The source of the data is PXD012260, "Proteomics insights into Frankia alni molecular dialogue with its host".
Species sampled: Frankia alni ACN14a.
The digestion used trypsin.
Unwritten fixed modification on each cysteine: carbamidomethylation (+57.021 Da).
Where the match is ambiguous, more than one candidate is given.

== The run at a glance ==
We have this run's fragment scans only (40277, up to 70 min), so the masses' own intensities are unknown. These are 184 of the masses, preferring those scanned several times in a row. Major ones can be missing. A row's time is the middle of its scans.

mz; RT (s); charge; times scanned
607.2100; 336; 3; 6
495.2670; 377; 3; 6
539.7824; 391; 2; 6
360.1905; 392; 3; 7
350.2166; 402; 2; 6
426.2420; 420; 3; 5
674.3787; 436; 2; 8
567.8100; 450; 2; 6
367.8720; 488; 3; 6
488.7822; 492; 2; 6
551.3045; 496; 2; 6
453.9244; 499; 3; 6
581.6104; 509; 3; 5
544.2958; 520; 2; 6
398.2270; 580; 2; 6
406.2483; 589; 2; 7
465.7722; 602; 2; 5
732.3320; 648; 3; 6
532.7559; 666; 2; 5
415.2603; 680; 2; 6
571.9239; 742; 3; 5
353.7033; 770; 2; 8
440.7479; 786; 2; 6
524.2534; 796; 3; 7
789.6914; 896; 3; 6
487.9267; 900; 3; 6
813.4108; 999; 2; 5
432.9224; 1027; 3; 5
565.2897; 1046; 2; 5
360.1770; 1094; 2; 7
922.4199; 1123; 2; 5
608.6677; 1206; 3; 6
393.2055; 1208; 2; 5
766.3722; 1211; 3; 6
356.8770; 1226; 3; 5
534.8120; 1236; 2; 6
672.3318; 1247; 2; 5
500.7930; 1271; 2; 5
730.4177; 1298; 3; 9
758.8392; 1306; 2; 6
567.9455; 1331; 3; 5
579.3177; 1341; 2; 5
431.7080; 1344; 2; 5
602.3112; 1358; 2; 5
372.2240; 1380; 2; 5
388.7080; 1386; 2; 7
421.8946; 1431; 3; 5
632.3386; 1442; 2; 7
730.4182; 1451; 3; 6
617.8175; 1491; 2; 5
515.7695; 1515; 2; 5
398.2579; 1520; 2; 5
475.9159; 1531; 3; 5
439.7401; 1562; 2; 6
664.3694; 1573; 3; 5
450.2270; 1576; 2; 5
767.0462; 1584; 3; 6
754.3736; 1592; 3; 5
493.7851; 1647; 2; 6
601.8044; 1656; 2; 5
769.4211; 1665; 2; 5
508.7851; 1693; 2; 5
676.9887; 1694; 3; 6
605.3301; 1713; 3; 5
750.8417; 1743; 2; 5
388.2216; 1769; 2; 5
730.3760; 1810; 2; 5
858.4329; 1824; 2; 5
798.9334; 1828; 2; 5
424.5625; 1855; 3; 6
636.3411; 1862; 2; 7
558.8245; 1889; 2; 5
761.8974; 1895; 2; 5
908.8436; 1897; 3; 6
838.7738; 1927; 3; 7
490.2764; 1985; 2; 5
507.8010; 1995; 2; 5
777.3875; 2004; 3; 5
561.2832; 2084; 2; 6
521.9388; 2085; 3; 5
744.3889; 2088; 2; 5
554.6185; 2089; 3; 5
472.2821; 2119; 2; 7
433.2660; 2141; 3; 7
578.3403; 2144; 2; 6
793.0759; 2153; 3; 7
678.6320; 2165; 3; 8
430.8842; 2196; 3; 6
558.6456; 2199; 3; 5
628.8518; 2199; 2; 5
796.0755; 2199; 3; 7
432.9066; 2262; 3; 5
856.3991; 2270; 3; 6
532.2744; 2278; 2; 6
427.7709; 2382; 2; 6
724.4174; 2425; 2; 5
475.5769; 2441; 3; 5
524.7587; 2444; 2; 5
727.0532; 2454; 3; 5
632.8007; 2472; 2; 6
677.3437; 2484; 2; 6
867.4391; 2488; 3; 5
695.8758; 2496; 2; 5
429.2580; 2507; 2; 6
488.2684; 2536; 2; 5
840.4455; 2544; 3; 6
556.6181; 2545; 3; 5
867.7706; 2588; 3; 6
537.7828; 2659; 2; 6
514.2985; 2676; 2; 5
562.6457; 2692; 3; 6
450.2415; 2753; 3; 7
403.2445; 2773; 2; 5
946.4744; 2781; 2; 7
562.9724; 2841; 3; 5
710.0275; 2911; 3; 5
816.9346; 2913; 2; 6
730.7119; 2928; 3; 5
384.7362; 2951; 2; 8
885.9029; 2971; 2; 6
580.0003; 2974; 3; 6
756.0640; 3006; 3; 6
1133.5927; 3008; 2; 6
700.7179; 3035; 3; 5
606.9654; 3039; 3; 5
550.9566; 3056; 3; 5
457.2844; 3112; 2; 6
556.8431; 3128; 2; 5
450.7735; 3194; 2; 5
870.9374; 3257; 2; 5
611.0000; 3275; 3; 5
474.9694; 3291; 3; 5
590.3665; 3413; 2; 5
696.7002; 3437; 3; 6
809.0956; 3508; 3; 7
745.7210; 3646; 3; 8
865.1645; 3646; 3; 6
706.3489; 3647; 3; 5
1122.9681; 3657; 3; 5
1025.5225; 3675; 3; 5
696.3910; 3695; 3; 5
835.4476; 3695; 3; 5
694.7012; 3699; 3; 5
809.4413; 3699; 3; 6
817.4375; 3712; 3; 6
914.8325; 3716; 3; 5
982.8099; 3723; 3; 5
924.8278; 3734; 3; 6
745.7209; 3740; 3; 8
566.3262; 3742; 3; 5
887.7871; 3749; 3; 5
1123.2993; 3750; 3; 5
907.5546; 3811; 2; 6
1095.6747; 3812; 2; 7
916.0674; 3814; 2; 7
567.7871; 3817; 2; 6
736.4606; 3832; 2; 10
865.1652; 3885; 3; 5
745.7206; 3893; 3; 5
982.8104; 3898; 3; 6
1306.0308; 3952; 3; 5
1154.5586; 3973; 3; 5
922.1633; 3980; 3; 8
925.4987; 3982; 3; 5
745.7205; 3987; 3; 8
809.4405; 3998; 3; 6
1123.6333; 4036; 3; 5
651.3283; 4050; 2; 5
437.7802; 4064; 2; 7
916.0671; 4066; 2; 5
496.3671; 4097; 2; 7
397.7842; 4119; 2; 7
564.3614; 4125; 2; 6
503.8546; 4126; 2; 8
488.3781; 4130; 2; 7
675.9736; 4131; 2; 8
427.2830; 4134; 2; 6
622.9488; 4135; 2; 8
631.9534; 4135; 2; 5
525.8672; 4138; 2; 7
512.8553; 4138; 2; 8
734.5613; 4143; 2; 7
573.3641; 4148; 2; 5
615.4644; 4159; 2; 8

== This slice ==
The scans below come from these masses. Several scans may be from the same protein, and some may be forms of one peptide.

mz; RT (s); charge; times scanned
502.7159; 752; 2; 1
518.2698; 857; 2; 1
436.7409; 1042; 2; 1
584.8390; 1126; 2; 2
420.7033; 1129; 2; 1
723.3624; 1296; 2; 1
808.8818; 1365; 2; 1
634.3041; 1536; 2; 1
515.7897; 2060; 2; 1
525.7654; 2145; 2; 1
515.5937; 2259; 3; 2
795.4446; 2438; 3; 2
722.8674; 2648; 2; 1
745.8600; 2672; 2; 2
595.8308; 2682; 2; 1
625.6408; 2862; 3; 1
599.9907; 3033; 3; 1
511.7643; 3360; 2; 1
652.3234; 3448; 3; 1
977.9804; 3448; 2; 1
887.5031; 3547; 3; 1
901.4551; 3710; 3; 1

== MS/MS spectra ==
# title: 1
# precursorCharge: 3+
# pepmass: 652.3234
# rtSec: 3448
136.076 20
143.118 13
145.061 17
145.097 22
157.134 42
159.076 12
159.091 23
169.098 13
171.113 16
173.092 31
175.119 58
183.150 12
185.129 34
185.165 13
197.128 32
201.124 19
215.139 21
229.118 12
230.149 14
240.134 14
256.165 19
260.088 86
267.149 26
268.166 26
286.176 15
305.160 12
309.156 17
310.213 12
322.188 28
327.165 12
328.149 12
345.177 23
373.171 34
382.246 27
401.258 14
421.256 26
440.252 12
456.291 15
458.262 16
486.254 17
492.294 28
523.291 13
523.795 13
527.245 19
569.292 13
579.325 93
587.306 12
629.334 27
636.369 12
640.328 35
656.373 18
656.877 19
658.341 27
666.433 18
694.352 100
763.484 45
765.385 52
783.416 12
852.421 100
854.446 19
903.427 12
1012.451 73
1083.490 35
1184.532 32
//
Marked peaks: 175.119 [y1]; 322.188 [y2]; 421.256 [y3]; 492.294 [y4]; 579.325 [y5]; 694.352 [y6]; 765.385 [y7]; 852.421 [y8]; 1012.451 [y9]; 1083.490 [y10]; 1184.532 [y11]; 145.061 [b2]; 260.088 [b3]; 373.171 [b4]; 486.254 [b5]; 587.306 [b6]; 658.341 [b7]; 305.160 [y2-17]; 569.292 [b6-18]; 640.328 [b7-18]; 345.177 [a4]; 458.262 [a5]; 143.118 [internal AV-28]; 145.097 [internal TA-28]; 157.134 [internal AI-28]; 159.076 [internal SA]; 171.113 [internal AV]; 173.092 [internal TA]; 185.129 [internal AI]; 197.128 [internal LT-18]; 201.124 [internal DL-28]; 215.139 [internal LT]; 229.118 [internal DL]; 268.166 [internal LTA-18]; 286.176 [internal LTA]
Candidates:
1) SGDLLTAITACSADSAVFR (99%)
Source protein: Reductase (FRAAL2471, Q0RMX6)

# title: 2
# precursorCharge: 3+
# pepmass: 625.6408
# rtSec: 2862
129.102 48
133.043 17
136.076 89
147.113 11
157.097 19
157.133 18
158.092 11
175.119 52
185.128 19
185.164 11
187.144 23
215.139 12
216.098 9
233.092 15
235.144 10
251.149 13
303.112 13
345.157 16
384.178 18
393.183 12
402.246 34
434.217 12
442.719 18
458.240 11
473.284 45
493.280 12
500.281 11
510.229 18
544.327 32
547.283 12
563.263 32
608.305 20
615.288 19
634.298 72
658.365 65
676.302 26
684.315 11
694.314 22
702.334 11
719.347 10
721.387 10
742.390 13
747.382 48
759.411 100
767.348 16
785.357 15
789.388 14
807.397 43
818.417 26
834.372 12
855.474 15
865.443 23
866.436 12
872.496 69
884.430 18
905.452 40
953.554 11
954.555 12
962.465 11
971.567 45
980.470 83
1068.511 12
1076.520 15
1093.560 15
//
Marked peaks: 175.119 [y1]; 434.217 [y3]; 563.263 [y4]; 634.298 [y5]; 747.382 [y6]; 818.417 [y7]; 905.452 [y8]; 1068.511 [y9]; 251.149 [b2]; 510.229 [b5]; 694.314 [b7]; 807.397 [b8]; 158.092 [y1-17]; 676.302 [b7-18]; 789.388 [b8-18]; 136.076 [immonium Y]
Candidates:
1) LHSGDPSLYSALAEQMR (99%)
Source protein: Precorrin-4 C11-methyltransferase (Precorrin-3 methylase) (cobM, Q0RNA5)
Probably co-isolated: LACAAGASTVVLTNAAGGLR [z=3] - 185.128 [b2]; 345.157 [b3]; 402.246 [y4]; 473.284 [y5]; 615.288 [b7]; 658.365 [y7]; 759.411 [y8]; 872.496 [y9]; 971.567 [y10]

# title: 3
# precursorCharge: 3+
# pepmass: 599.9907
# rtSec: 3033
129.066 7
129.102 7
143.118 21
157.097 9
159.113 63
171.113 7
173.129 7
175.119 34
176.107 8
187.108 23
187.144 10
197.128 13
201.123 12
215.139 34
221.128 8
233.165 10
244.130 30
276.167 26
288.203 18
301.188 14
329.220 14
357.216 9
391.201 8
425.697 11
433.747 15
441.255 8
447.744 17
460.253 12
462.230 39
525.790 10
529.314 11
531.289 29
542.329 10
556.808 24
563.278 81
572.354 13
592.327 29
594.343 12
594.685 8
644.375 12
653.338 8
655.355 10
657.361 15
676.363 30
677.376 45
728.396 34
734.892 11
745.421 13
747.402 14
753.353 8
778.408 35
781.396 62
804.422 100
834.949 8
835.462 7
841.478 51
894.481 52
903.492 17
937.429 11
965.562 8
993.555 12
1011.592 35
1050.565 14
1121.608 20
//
Marked peaks: 175.119 [y1]; 276.167 [y2]; 462.230 [y4]; 563.278 [y5]; 676.363 [y6]; 747.402 [y7]; 804.422 [y8]; 903.492 [y9]; 834.949 [y16^2]; 129.066 [b2]; 441.255 [b5]; 781.396 [b8]; 391.201 [b8^2]; 894.481 [b9]; 447.744 [b9^2]; 993.555 [b10]; 1050.565 [b11]; 525.790 [b11^2]; 1121.608 [b12]; 129.102 [internal GV-28]; 157.097 [internal GV]; 187.144 [internal IT-28]; 197.128 [internal IT-18]; 215.139 [internal IT]
Candidates:
1) GAGVRPQDLVGAITGETR with an M+1 precursor (90%)
Source protein: RNA helicase (deaD, Q0RTL3)
Probably co-isolated: SVGILADLQGPK [z=2] - 187.108 [b2]; 244.130 [b3]; 301.188 [y3]; 357.216 [b4]; 542.329 [y5]; 657.361 [y6]; 728.396 [y7]; 841.478 [y8]

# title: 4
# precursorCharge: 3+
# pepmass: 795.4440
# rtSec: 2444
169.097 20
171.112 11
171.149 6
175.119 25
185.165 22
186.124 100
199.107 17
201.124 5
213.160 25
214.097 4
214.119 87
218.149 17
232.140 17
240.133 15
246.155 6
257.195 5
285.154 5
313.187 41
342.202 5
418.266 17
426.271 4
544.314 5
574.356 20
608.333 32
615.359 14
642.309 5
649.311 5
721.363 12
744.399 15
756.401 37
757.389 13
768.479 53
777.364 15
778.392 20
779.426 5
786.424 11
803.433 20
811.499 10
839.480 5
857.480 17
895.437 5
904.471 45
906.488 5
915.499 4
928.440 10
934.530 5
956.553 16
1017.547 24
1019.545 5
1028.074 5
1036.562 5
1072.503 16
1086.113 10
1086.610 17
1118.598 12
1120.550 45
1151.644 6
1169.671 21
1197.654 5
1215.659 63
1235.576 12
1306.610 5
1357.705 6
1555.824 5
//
Marked peaks: nothing assigned
Candidates: unknown

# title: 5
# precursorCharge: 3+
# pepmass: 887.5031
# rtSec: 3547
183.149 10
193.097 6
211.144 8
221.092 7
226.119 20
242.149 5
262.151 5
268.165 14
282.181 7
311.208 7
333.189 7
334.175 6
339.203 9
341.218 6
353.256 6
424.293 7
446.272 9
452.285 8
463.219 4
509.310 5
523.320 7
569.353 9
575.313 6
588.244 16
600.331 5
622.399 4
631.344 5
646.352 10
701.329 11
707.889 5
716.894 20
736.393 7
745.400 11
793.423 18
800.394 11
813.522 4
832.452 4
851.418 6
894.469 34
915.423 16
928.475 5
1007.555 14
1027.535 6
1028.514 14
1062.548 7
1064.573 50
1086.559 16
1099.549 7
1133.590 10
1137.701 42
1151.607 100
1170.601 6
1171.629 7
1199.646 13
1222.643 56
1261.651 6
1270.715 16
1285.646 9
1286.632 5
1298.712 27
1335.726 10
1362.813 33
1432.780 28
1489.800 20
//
Marked peaks: 813.522 [y7]; 1137.701 [y11]; 569.353 [y11^2]; 1362.813 [y13]; 1086.559 [b10]; 1199.646 [b11]; 600.331 [b11^2]; 1298.712 [b12]; 1270.715 [a12]
Candidates:
1) SAELFREPGVIVPQPGAVELLAVLR (60%)
Source protein: Hydrolase (FRAAL2861, Q0RLU9), if the peptide is right
Probably co-isolated: VALGPLASGLTFAELASR [z=2] - 262.151 [y2]; 333.189 [y3]; 341.218 [b4]; 446.272 [y4]; 575.313 [y5]; 646.352 [y6]; 793.423 [y7]; 894.469 [y8]; 1007.555 [y9]; 1064.573 [y10]; 1151.607 [y11]; 1222.643 [y12]; 1335.726 [y13]; 1432.780 [y14]; 1489.800 [y15]

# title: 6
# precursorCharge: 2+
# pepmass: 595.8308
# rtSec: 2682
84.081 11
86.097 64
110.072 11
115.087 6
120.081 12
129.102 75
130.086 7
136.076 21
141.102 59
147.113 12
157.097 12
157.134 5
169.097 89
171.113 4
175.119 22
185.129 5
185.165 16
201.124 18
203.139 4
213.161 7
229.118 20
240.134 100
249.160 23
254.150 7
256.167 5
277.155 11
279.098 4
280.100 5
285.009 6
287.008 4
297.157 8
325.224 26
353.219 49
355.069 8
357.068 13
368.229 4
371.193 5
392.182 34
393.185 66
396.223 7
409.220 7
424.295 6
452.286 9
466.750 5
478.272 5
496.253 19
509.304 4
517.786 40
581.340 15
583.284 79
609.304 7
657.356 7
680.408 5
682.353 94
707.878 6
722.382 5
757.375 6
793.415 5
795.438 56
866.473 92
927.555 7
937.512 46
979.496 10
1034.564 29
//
Marked peaks: 175.119 [y1]; 409.220 [y3]; 496.253 [y4]; 583.284 [y5]; 682.353 [y6]; 795.438 [y7]; 866.473 [y8]; 937.512 [y9]; 1034.564 [y10]; 517.786 [y10^2]; 157.097 [b2]; 254.150 [b3]; 396.223 [b5]; 509.304 [b6]; 129.102 [a2]; 368.229 [a5]; 141.102 [internal PA-28]; 157.134 [internal AL-28]; 169.097 [internal PA]; 185.129 [internal AL]; 185.165 [internal LV-28]; 213.161 [internal LV]; 240.134 [internal PAA]; 256.167 [internal AAL]; 353.219 [internal PAAL]; 452.286 [internal PAALV]; 86.097 [immonium L/I]; 120.081 [immonium F]
Candidates:
1) GVPAALVSSSFR (99%)
Source protein: Hydrolase (FRAAL2861, Q0RLU9)

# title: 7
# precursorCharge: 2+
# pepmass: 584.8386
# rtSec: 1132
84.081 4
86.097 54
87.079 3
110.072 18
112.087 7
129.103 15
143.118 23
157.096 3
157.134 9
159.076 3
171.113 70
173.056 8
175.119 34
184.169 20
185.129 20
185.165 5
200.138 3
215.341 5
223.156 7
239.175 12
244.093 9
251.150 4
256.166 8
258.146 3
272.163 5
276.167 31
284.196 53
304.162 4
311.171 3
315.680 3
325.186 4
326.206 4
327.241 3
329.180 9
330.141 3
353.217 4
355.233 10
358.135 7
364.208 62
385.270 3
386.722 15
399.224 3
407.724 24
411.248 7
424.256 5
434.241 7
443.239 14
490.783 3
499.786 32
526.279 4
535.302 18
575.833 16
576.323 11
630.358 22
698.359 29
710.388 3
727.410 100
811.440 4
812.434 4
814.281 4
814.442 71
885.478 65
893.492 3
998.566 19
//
Marked peaks: 175.119 [y1]; 276.167 [y2]; 630.358 [y5]; 315.680 [y5^2]; 727.410 [y6]; 364.208 [y6^2]; 814.442 [y7]; 407.724 [y7^2]; 885.478 [y8]; 443.239 [y8^2]; 998.566 [y9]; 499.786 [y9^2]; 535.302 [y10^2]; 171.113 [b2]; 284.196 [b3]; 355.233 [b4]; 710.388 [y6-17]; 434.241 [y8-18^2]; 490.783 [y9-18^2]; 424.256 [b5-18]; 143.118 [a2]; 327.241 [a4]; 575.833 [precursor-18^2]; 576.323 [precursor-17^2]; 157.134 [internal AL-28]; 159.076 [internal AS]; 185.129 [internal AL]; 256.166 [internal ALA]; 258.146 [internal KE]; 84.081 [immonium K-17]; 86.097 [immonium L/I]; 112.087 [immonium R-17]
Candidates:
1) VALASPPKETR (99%)
Source protein: Succinyl-CoA:3-ketoacid-coenzyme A transferase subunit A (Succinyl CoA:3-oxoacid CoA-transferase) (OXCT A) (scoA, Q0RL13)

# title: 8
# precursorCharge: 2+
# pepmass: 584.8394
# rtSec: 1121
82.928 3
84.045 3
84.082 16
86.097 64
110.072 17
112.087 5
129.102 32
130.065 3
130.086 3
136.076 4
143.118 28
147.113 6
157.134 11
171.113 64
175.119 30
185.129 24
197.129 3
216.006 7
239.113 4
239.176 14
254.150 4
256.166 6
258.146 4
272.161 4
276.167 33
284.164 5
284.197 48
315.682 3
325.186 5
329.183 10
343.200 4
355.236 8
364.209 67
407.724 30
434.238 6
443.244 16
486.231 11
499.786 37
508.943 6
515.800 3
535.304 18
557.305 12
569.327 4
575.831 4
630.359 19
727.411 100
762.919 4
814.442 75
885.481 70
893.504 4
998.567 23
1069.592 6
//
Same precursor as scan 7 and at about the same time. Shared peaks include scan 7's y6^2, y7, y7^2, y8, y8^2, y9, y9^2 and y10^2.
Marked peaks: 175.119 [y1]; 276.167 [y2]; 630.359 [y5]; 315.682 [y5^2]; 727.411 [y6]; 364.209 [y6^2]; 814.442 [y7]; 407.724 [y7^2]; 885.481 [y8]; 443.244 [y8^2]; 998.567 [y9]; 499.786 [y9^2]; 1069.592 [y10]; 535.304 [y10^2]; 171.113 [b2]; 284.197 [b3]; 355.236 [b4]; 893.504 [b9]; 434.238 [y8-18^2]; 143.118 [a2]; 575.831 [precursor-18^2]; 157.134 [internal AL-28]; 185.129 [internal AL]; 254.150 [internal LAS-18]; 256.166 [internal ALA]; 258.146 [internal KE]; 272.161 [internal LAS]; 343.200 [internal ALAS]; 84.045 [immonium E-18]; 84.082 [immonium K-17]; 86.097 [immonium L/I]; 112.087 [immonium R-17]
Candidates:
1) VALASPPKETR (99%)
Source protein: Succinyl-CoA:3-ketoacid-coenzyme A transferase subunit A (Succinyl CoA:3-oxoacid CoA-transferase) (OXCT A) (scoA, Q0RL13)

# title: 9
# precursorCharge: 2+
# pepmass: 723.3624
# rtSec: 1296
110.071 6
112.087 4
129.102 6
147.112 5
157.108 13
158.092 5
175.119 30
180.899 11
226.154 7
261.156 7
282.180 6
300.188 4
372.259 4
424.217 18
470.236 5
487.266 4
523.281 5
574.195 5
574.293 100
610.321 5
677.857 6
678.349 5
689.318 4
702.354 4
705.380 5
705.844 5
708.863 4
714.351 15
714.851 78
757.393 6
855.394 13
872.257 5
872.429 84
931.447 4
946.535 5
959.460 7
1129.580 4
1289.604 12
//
Marked peaks: 175.119 [y1]; 487.266 [y5]; 574.293 [y6]; 689.318 [y7]; 931.447 [y9]; 1129.580 [y11]; 1289.604 [y12]; 757.393 [b6]; 872.429 [b7]; 959.460 [b8]; 157.108 [y1-18]; 158.092 [y1-17]; 470.236 [y5-17]; 855.394 [b7-17]; 714.351 [precursor-18^2]; 714.851 [precursor-17^2]; 112.087 [immonium R-17]
Candidates:
1) RCVVLEDSPSGAR (99%)
Source protein: Hydrolase (FRAAL2861, Q0RLU9)

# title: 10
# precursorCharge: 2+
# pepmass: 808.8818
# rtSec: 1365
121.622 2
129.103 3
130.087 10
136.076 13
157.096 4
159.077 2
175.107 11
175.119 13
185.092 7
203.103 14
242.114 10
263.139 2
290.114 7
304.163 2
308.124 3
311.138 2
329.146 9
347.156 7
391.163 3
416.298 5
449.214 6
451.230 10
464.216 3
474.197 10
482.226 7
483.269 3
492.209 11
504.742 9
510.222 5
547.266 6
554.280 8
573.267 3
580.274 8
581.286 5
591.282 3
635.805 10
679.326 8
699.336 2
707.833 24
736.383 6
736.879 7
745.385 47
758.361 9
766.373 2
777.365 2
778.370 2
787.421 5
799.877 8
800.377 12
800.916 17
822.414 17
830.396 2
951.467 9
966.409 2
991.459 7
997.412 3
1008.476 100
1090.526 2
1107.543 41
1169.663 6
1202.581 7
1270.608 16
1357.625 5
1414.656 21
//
Marked peaks: 175.119 [y1]; 304.163 [y2]; 451.230 [y3]; 580.274 [y4]; 822.414 [y6]; 951.467 [y7]; 1008.476 [y8]; 504.742 [y8^2]; 1107.543 [y9]; 554.280 [y9^2]; 1270.608 [y10]; 635.805 [y10^2]; 1357.625 [y11]; 679.326 [y11^2]; 1414.656 [y12]; 707.833 [y12^2]; 758.361 [y13^2]; 203.103 [b2]; 347.156 [b4]; 510.222 [b5]; 991.459 [y8-17]; 1090.526 [y9-17]; 185.092 [b2-18]; 242.114 [b3-18]; 329.146 [b4-18]; 492.209 [b5-18]; 591.282 [b6-18]; 175.107 [a2]; 482.226 [a5]; 799.877 [precursor-18^2]; 800.377 [precursor-17^2]; 129.103 [internal VG-28]; 157.096 [internal VG]; 159.077 [internal TG]; 263.139 [internal YV]; 290.114 [internal GSY-18]; 308.124 [internal GSY]; 136.076 [immonium Y]
Candidates:
1) TTGSYVGENKEFER (99%)
Source protein: Succinyl-CoA:3-ketoacid-coenzyme A transferase subunit A (Succinyl CoA:3-oxoacid CoA-transferase) (OXCT A) (scoA, Q0RL13)

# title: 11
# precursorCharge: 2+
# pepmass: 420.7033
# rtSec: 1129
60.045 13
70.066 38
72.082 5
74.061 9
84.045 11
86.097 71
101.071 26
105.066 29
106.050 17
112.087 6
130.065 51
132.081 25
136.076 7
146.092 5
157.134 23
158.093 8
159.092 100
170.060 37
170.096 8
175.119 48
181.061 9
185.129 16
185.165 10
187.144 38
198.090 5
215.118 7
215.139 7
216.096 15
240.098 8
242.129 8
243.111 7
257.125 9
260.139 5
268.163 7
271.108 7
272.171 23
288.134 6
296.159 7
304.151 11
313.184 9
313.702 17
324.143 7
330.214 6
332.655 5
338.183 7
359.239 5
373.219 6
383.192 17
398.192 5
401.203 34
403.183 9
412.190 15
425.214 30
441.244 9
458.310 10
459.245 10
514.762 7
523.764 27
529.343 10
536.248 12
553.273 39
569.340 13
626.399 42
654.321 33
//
Marked peaks: nothing assigned
Candidates: unknown

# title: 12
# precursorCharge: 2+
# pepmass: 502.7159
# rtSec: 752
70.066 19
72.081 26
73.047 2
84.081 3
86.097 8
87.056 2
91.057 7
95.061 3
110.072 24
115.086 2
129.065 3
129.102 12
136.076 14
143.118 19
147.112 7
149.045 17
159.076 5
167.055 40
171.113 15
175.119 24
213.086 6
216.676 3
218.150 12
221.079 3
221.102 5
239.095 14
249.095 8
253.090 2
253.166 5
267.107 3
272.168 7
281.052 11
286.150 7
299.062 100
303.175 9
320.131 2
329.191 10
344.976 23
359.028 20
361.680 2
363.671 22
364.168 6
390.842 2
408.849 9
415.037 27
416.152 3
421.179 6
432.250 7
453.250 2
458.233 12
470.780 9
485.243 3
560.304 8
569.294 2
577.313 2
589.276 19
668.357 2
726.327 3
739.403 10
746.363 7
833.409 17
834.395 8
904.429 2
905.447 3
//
Marked peaks: 175.119 [y1]; 272.168 [y2]; 329.191 [y3]; 458.233 [y4]; 589.276 [y5]; 726.327 [y6]; 363.671 [y6^2]; 421.179 [y7^2]; 416.152 [b3]; 70.066 [immonium P]; 110.072 [immonium H]; 136.076 [immonium Y]
Candidates:
1) YDHMEGPR (99%)
Source protein: ATP-dependent DNA ligase (LigC) (lig, Q0RNX7)

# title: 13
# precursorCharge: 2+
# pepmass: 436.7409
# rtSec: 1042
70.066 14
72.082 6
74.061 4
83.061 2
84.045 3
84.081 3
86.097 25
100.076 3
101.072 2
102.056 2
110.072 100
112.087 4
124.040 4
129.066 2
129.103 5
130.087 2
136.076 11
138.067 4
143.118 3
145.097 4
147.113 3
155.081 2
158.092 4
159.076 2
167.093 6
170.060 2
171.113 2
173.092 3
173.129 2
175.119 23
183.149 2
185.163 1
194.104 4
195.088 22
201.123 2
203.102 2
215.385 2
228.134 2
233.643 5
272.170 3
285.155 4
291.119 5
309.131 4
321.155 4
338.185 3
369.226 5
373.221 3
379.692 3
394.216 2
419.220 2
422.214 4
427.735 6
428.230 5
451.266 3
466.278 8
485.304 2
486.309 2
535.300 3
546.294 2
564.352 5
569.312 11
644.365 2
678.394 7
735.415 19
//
Marked peaks: 175.119 [y1]; 338.185 [y2]; 451.266 [y3]; 564.352 [y4]; 678.394 [y5]; 735.415 [y6]; 195.088 [b2]; 309.131 [b3]; 422.214 [b4]; 535.300 [b5]; 158.092 [y1-17]; 321.155 [y2-17]; 291.119 [b3-18]; 167.093 [a2]; 427.735 [precursor-18^2]; 428.230 [precursor-17^2]; 228.134 [internal NL]; 285.155 [internal GNL]; 86.097 [immonium L/I]; 110.072 [immonium H]; 112.087 [immonium R-17]; 136.076 [immonium Y]
Candidates:
1) HGNLIYR (99%)
Source protein: Succinyl-CoA:3-ketoacid-coenzyme A transferase subunit A (Succinyl CoA:3-oxoacid CoA-transferase) (OXCT A) (scoA, Q0RL13)

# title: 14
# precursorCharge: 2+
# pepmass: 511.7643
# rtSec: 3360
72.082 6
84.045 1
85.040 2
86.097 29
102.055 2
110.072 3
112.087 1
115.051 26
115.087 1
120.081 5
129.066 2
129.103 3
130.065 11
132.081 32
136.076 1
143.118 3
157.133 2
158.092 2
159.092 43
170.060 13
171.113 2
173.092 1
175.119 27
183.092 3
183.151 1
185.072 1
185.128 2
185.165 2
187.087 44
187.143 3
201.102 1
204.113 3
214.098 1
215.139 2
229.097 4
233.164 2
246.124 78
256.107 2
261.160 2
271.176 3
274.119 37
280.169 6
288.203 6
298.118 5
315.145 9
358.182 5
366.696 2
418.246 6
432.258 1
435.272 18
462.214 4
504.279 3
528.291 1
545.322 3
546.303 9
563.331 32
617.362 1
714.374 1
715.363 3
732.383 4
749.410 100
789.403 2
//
Marked peaks: 175.119 [y1]; 288.203 [y2]; 435.272 [y3]; 563.331 [y4]; 749.410 [y5]; 274.119 [b2]; 158.092 [y1-17]; 271.176 [y2-17]; 418.246 [y3-17]; 545.322 [y4-18]; 546.303 [y4-17]; 732.383 [y5-17]; 366.696 [y5-17^2]; 256.107 [b2-18]; 246.124 [a2]; 233.164 [internal FI-28]; 261.160 [internal FI]; 315.145 [internal WQ]; 462.214 [internal WQF]; 84.045 [immonium Q-17]; 86.097 [immonium L/I]; 112.087 [immonium R-17]; 120.081 [immonium F]; 159.092 [immonium W]
Candidates:
1) SWWQFIR (99%)
Source protein: Integral membrane transport protein cation efflux family (FRAAL4543, Q0RH48)

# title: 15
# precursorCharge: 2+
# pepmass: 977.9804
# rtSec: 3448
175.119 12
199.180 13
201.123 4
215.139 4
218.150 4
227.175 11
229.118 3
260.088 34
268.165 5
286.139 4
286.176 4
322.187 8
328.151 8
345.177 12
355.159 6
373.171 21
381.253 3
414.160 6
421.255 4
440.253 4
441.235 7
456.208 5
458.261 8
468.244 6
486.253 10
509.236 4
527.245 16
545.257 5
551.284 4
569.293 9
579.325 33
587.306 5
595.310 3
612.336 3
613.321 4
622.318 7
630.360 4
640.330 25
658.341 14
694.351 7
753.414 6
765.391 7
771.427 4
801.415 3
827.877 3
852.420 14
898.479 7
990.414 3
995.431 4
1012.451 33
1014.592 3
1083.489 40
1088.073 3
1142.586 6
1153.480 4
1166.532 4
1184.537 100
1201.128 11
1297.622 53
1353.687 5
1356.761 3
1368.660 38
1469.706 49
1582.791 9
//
Same neutral mass as scan 1, in a different charge state and at about the same time. The peaks in common include that scan's y3, y5, y6, y7, y8, y9, y10 and y11.
Marked peaks: 175.119 [y1]; 322.187 [y2]; 421.255 [y3]; 579.325 [y5]; 694.351 [y6]; 765.391 [y7]; 852.420 [y8]; 1012.451 [y9]; 1083.489 [y10]; 1184.537 [y11]; 1297.622 [y12]; 1368.660 [y13]; 1469.706 [y14]; 1582.791 [y15]; 260.088 [b3]; 373.171 [b4]; 486.253 [b5]; 587.306 [b6]; 658.341 [b7]; 771.427 [b8]; 995.431 [y9-17]; 1166.532 [y11-18]; 355.159 [b4-18]; 468.244 [b5-18]; 569.293 [b6-18]; 640.330 [b7-18]; 753.414 [b8-18]; 345.177 [a4]; 458.261 [a5]; 199.180 [internal LL-28]; 201.123 [internal DL-28]; 215.139 [internal LT]; 227.175 [internal LL]; 229.118 [internal DL]; 268.165 [internal LTA-18]; 286.139 [internal GDL]; 286.176 [internal LTA]
Candidates:
1) SGDLLTAITACSADSAVFR (99%)
Source protein: Reductase (FRAAL2471, Q0RMX6)

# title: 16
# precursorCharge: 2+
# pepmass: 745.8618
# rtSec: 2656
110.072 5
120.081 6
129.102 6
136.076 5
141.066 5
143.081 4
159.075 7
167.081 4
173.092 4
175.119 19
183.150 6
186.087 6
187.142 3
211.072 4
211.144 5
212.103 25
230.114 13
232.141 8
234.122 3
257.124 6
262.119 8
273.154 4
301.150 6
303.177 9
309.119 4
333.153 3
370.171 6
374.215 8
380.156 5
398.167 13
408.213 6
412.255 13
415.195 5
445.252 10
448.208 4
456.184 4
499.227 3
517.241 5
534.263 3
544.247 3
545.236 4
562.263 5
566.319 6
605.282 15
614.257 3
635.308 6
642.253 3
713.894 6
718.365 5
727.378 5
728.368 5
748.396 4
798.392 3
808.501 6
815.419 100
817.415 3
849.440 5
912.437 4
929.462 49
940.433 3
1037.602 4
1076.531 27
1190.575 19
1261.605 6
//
Marked peaks: 175.119 [y1]; 232.141 [y2]; 303.177 [y3]; 374.215 [y4]; 445.252 [y5]; 605.282 [y6]; 718.365 [y7]; 815.419 [y8]; 408.213 [y8^2]; 929.462 [y9]; 1076.531 [y10]; 1190.575 [y11]; 1261.605 [y12]; 159.075 [b2]; 230.114 [b3]; 301.150 [b4]; 415.195 [b5]; 562.263 [b6]; 798.392 [y8-17]; 912.437 [y9-17]; 141.066 [b2-18]; 212.103 [b3-18]; 398.167 [b5-17]; 544.247 [b6-18]; 545.236 [b6-17]; 273.154 [a4]; 143.081 [internal AA]; 183.150 [internal PL-28]; 186.087 [internal AN]; 211.144 [internal PL]; 234.122 [internal NF-28]; 257.124 [internal AAN]; 262.119 [internal NF]; 333.153 [internal ANF]; 120.081 [immonium F]
Candidates:
1) ASAANFNPLCAAAGR (99%)
Source protein: Succinyl-CoA:3-ketoacid-coenzyme A transferase subunit A (Succinyl CoA:3-oxoacid CoA-transferase) (OXCT A) (scoA, Q0RL13)

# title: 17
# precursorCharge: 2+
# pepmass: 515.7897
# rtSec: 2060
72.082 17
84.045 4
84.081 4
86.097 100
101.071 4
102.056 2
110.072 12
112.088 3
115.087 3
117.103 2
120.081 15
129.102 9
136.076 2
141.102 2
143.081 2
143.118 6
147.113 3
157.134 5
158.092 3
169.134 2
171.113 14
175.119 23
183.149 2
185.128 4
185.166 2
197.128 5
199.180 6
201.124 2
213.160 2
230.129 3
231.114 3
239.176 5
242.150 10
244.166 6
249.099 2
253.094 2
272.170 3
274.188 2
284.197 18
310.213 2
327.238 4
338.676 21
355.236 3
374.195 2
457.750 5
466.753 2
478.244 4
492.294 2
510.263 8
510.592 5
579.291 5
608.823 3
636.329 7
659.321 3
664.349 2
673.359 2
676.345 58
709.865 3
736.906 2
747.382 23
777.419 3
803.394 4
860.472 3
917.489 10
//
Marked peaks: 175.119 [y1]; 478.244 [y4]; 579.291 [y5]; 676.345 [y6]; 338.676 [y6^2]; 747.382 [y7]; 374.195 [y7^2]; 860.472 [y8]; 917.489 [y9]; 171.113 [b2]; 284.197 [b3]; 355.236 [b4]; 158.092 [y1-17]; 659.321 [y6-17]; 143.118 [a2]; 327.238 [a4]; 157.134 [internal IA-28]; 185.128 [internal IA]; 242.150 [internal GIA]; 86.097 [immonium L/I]; 112.088 [immonium R-17]
Candidates:
1) IGIAPTATMR (99%)
Source protein: Integral membrane transport protein cation efflux family (FRAAL4543, Q0RH48)

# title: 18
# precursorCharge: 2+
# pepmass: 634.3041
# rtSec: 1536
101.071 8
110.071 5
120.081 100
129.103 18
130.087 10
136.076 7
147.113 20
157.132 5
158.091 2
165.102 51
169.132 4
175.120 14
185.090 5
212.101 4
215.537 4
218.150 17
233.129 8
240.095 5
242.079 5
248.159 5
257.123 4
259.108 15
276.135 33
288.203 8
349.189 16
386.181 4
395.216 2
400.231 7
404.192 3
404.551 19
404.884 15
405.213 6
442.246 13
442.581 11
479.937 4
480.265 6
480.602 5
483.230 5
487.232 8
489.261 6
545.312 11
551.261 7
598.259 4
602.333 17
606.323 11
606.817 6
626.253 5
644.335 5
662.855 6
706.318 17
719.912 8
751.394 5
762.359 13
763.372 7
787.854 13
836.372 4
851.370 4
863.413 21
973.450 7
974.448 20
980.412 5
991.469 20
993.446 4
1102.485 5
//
Marked peaks: 147.113 [y1]; 218.150 [y2]; 349.189 [y3]; 545.312 [y5]; 602.333 [y6]; 762.359 [y7]; 863.413 [y8]; 991.469 [y9]; 276.135 [b2]; 404.192 [b3]; 129.103 [y1-18]; 130.087 [y1-17]; 974.448 [y9-17]; 551.261 [y10-18^2]; 259.108 [b2-17]; 386.181 [b3-18]; 487.232 [b4-18]; 1102.485 [b10-18]; 257.123 [internal QQ]; 101.071 [immonium Q]; 120.081 [immonium F]
Candidates:
1) FQQTCGPVMAK with an M+1 precursor (90%)
Source protein: Maltooligosyl trehalose synthase ((1, 4)-alpha-D-glucan 1-alpha-D-glucosylmutase) (treY, Q0RNX0)

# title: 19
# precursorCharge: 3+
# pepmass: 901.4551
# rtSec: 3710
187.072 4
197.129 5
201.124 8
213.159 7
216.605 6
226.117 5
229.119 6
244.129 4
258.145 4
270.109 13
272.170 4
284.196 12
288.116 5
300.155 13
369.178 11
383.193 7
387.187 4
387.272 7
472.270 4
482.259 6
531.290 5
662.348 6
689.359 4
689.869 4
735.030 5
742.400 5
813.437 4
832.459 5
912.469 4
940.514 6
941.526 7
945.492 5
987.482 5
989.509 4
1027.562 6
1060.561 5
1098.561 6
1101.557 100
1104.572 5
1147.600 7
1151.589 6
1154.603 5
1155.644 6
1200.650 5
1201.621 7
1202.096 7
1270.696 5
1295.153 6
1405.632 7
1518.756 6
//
Marked peaks: nothing assigned
Candidates: not identified

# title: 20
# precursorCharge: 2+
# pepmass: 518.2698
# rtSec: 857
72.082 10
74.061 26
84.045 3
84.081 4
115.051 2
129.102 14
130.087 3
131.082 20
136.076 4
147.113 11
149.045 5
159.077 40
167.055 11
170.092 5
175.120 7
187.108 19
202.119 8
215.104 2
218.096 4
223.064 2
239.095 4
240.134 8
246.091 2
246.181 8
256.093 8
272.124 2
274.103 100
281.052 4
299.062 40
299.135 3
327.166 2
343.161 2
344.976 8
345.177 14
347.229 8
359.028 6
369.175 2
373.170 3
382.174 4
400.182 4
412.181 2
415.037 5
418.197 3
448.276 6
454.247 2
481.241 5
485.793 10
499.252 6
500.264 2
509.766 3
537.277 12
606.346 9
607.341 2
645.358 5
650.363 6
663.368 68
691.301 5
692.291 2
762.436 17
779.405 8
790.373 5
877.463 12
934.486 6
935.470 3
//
Marked peaks: 147.113 [y1]; 246.181 [y2]; 347.229 [y3]; 448.276 [y4]; 606.346 [y6]; 663.368 [y7]; 762.436 [y8]; 877.463 [y9]; 934.486 [y10]; 159.077 [b2]; 274.103 [b3]; 373.170 [b4]; 129.102 [y1-18]; 130.087 [y1-17]; 645.358 [y7-18]; 256.093 [b3-18]; 412.181 [b5-18]; 74.061 [a1]; 131.082 [a2]; 345.177 [a4]; 187.108 [internal DV-28]; 215.104 [internal DV]; 272.124 [internal GDV]; 72.082 [immonium V]; 84.081 [immonium K-17]
Candidates:
1) TGDVGSATTVK (99%)
Source protein: Reductase (FRAAL2471, Q0RMX6)

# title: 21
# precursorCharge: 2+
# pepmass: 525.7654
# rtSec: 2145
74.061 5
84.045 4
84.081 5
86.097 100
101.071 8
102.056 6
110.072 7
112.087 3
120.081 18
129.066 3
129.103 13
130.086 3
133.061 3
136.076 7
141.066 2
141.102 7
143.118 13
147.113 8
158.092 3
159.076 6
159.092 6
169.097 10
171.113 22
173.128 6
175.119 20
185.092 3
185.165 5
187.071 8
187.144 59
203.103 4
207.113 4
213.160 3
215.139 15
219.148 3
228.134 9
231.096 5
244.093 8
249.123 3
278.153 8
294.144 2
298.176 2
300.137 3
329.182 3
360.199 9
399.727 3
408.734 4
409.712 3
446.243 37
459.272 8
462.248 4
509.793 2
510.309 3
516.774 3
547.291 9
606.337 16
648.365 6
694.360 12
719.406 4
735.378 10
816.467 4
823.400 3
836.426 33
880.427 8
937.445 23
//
Marked peaks: 147.113 [y1]; 278.153 [y2]; 446.243 [y4]; 547.291 [y5]; 694.360 [y6]; 823.400 [y7]; 880.427 [y8]; 937.445 [y9]; 171.113 [b2]; 228.134 [b3]; 129.103 [y1-18]; 130.086 [y1-17]; 143.118 [a2]; 141.102 [internal PA-28]; 159.076 [internal GE-28]; 169.097 [internal PA]; 187.071 [internal GE]; 244.093 [internal GGE]; 249.123 [internal FT]; 300.137 [internal PAM]; 74.061 [immonium T]; 84.045 [immonium E-18]; 84.081 [immonium K-17]; 86.097 [immonium L/I]; 102.056 [immonium E]; 120.081 [immonium F]
Candidates:
1) LGGEFTPAMK (90%)
Source protein: Hydrolase (FRAAL2861, Q0RLU9)

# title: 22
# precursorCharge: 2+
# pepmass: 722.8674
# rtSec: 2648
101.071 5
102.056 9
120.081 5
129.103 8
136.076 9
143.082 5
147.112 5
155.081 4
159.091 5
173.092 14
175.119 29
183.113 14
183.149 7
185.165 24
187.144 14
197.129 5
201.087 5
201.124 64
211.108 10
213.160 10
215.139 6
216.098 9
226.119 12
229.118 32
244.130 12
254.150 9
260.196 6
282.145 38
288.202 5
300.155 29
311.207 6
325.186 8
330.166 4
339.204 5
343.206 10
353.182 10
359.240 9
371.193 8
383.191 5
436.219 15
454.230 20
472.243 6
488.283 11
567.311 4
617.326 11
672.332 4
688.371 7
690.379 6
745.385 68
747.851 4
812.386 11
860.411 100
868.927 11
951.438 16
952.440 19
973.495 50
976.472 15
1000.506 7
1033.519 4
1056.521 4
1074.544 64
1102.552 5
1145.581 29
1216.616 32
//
Marked peaks: 175.119 [y1]; 288.202 [y2]; 359.240 [y3]; 488.283 [y4]; 617.326 [y5]; 745.385 [y7]; 860.411 [y8]; 973.495 [y9]; 1074.544 [y10]; 1145.581 [y11]; 1216.616 [y12]; 229.118 [b2]; 300.155 [b3]; 371.193 [b4]; 472.243 [b5]; 211.108 [b2-18]; 282.145 [b3-18]; 353.182 [b4-18]; 454.230 [b5-18]; 567.311 [b6-18]; 102.056 [a1]; 201.124 [a2]; 143.082 [internal AA]; 155.081 [internal AT-18]; 173.092 [internal AT]; 187.144 [internal TI-28]; 197.129 [internal TI-18]; 201.087 [internal AE]; 215.139 [internal TI]; 226.119 [internal AAT-18]; 244.130 [internal AAT]; 330.166 [internal TID]
Candidates:
1) EVAATIDGAEEALR (99%)
Source protein: Integral membrane transport protein cation efflux family (FRAAL4543, Q0RH48)

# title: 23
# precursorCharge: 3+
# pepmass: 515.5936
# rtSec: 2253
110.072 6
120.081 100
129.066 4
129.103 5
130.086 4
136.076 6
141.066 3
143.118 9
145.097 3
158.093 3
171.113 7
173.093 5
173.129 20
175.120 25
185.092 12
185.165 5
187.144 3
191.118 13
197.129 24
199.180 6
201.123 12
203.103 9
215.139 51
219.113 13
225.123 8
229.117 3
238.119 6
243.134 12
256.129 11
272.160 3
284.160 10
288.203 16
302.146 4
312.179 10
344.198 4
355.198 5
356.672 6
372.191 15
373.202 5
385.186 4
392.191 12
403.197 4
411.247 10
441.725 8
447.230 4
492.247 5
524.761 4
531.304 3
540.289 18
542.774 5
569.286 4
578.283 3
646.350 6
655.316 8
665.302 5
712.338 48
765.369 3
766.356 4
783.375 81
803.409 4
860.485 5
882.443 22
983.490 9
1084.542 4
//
Marked peaks: 175.120 [y1]; 312.179 [y2]; 411.247 [y3]; 540.289 [y4]; 655.316 [y5]; 712.338 [y6]; 356.672 [y6^2]; 783.375 [y7]; 392.191 [y7^2]; 882.443 [y8]; 441.725 [y8^2]; 983.490 [y9]; 492.247 [y9^2]; 1084.542 [y10]; 542.774 [y10^2]; 243.134 [b2]; 158.093 [y1-17]; 765.369 [y7-18]; 569.286 [y11-18^2]; 225.123 [b2-18]; 372.191 [b3-18]; 215.139 [a2]; 129.066 [internal AG]; 143.118 [internal VA-28]; 145.097 [internal AT-28]; 171.113 [internal VA]; 173.093 [internal AT]; 173.129 [internal TV-28]; 185.092 [internal TT-18]; 191.118 [internal FA-28]; 201.123 [internal TV]; 203.103 [internal TT]; 219.113 [internal FA]; 229.117 [internal EV]; 272.160 [internal TVA]; 110.072 [immonium H]; 120.081 [immonium F]
Candidates:
1) ELFATTVAGDEVHR (99%)
Source protein: Hydrolase (FRAAL2861, Q0RLU9)

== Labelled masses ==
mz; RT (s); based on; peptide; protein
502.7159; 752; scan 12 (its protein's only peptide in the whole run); YDHMEGPR; lig (rests on one peptide)
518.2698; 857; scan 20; TGDVGSATTVK; Reductase (Q0RMX6)
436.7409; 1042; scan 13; HGNLIYR; scoA
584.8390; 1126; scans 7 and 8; VALASPPKETR; scoA
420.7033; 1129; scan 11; unassigned; -
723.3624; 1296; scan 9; RCVVLEDSPSGAR; Hydrolase (Q0RLU9)
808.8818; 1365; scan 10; TTGSYVGENKEFER; scoA
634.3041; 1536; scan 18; FQQTCGPVMAK with an M+1 precursor; treY
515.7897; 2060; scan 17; IGIAPTATMR; Integral membrane transport protein cation efflux family (Q0RH48)
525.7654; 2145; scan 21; LGGEFTPAMK; Hydrolase (Q0RLU9)
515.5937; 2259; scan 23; ELFATTVAGDEVHR; Hydrolase (Q0RLU9)
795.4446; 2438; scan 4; unassigned; -
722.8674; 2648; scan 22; EVAATIDGAEEALR; Integral membrane transport protein cation efflux family (Q0RH48)
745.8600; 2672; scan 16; ASAANFNPLCAAAGR; scoA
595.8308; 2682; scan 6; GVPAALVSSSFR; Hydrolase (Q0RLU9)
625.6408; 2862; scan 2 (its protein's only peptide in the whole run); LHSGDPSLYSALAEQMR; cobM (rests on one peptide)
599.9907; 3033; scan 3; GAGVRPQDLVGAITGETR with an M+1 precursor; deaD
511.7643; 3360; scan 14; SWWQFIR; Integral membrane transport protein cation efflux family (Q0RH48)
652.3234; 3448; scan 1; SGDLLTAITACSADSAVFR; Reductase (Q0RMX6)
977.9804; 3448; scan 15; SGDLLTAITACSADSAVFR; Reductase (Q0RMX6)
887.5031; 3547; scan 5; SAELFREPGVIVPQPGAVELLAVLR (uncertain); Hydrolase (Q0RLU9), if the peptide is right
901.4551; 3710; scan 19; unassigned; -

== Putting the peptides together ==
- Scans 1, 15 and 20: 2 peptides of Reductase (FRAAL2471, Q0RMX6). These scans cover residues 150-160 and 188-206 of its 262 residues.
- Scans 6, 9, 21 and 23: 4 peptides of Hydrolase (FRAAL2861, Q0RLU9). These scans cover residues 95-104, 168-179, 192-205 and 226-238 of its 343 residues. Scan 5 may belong here too.
- Scans 7, 8, 10, 13 and 16: 4 peptides of Succinyl-CoA:3-ketoacid-coenzyme A transferase subunit A (Succinyl CoA:3-oxoacid CoA-transferase) (OXCT A) (scoA, Q0RL13). These scans cover residues 103-116, 172-182 and 210-231 of its 278 residues.
- Scans 14, 17 and 22: 3 peptides of Integral membrane transport protein cation efflux family (FRAAL4543, Q0RH48). These scans cover residues 145-151 and 262-285 of its 320 residues.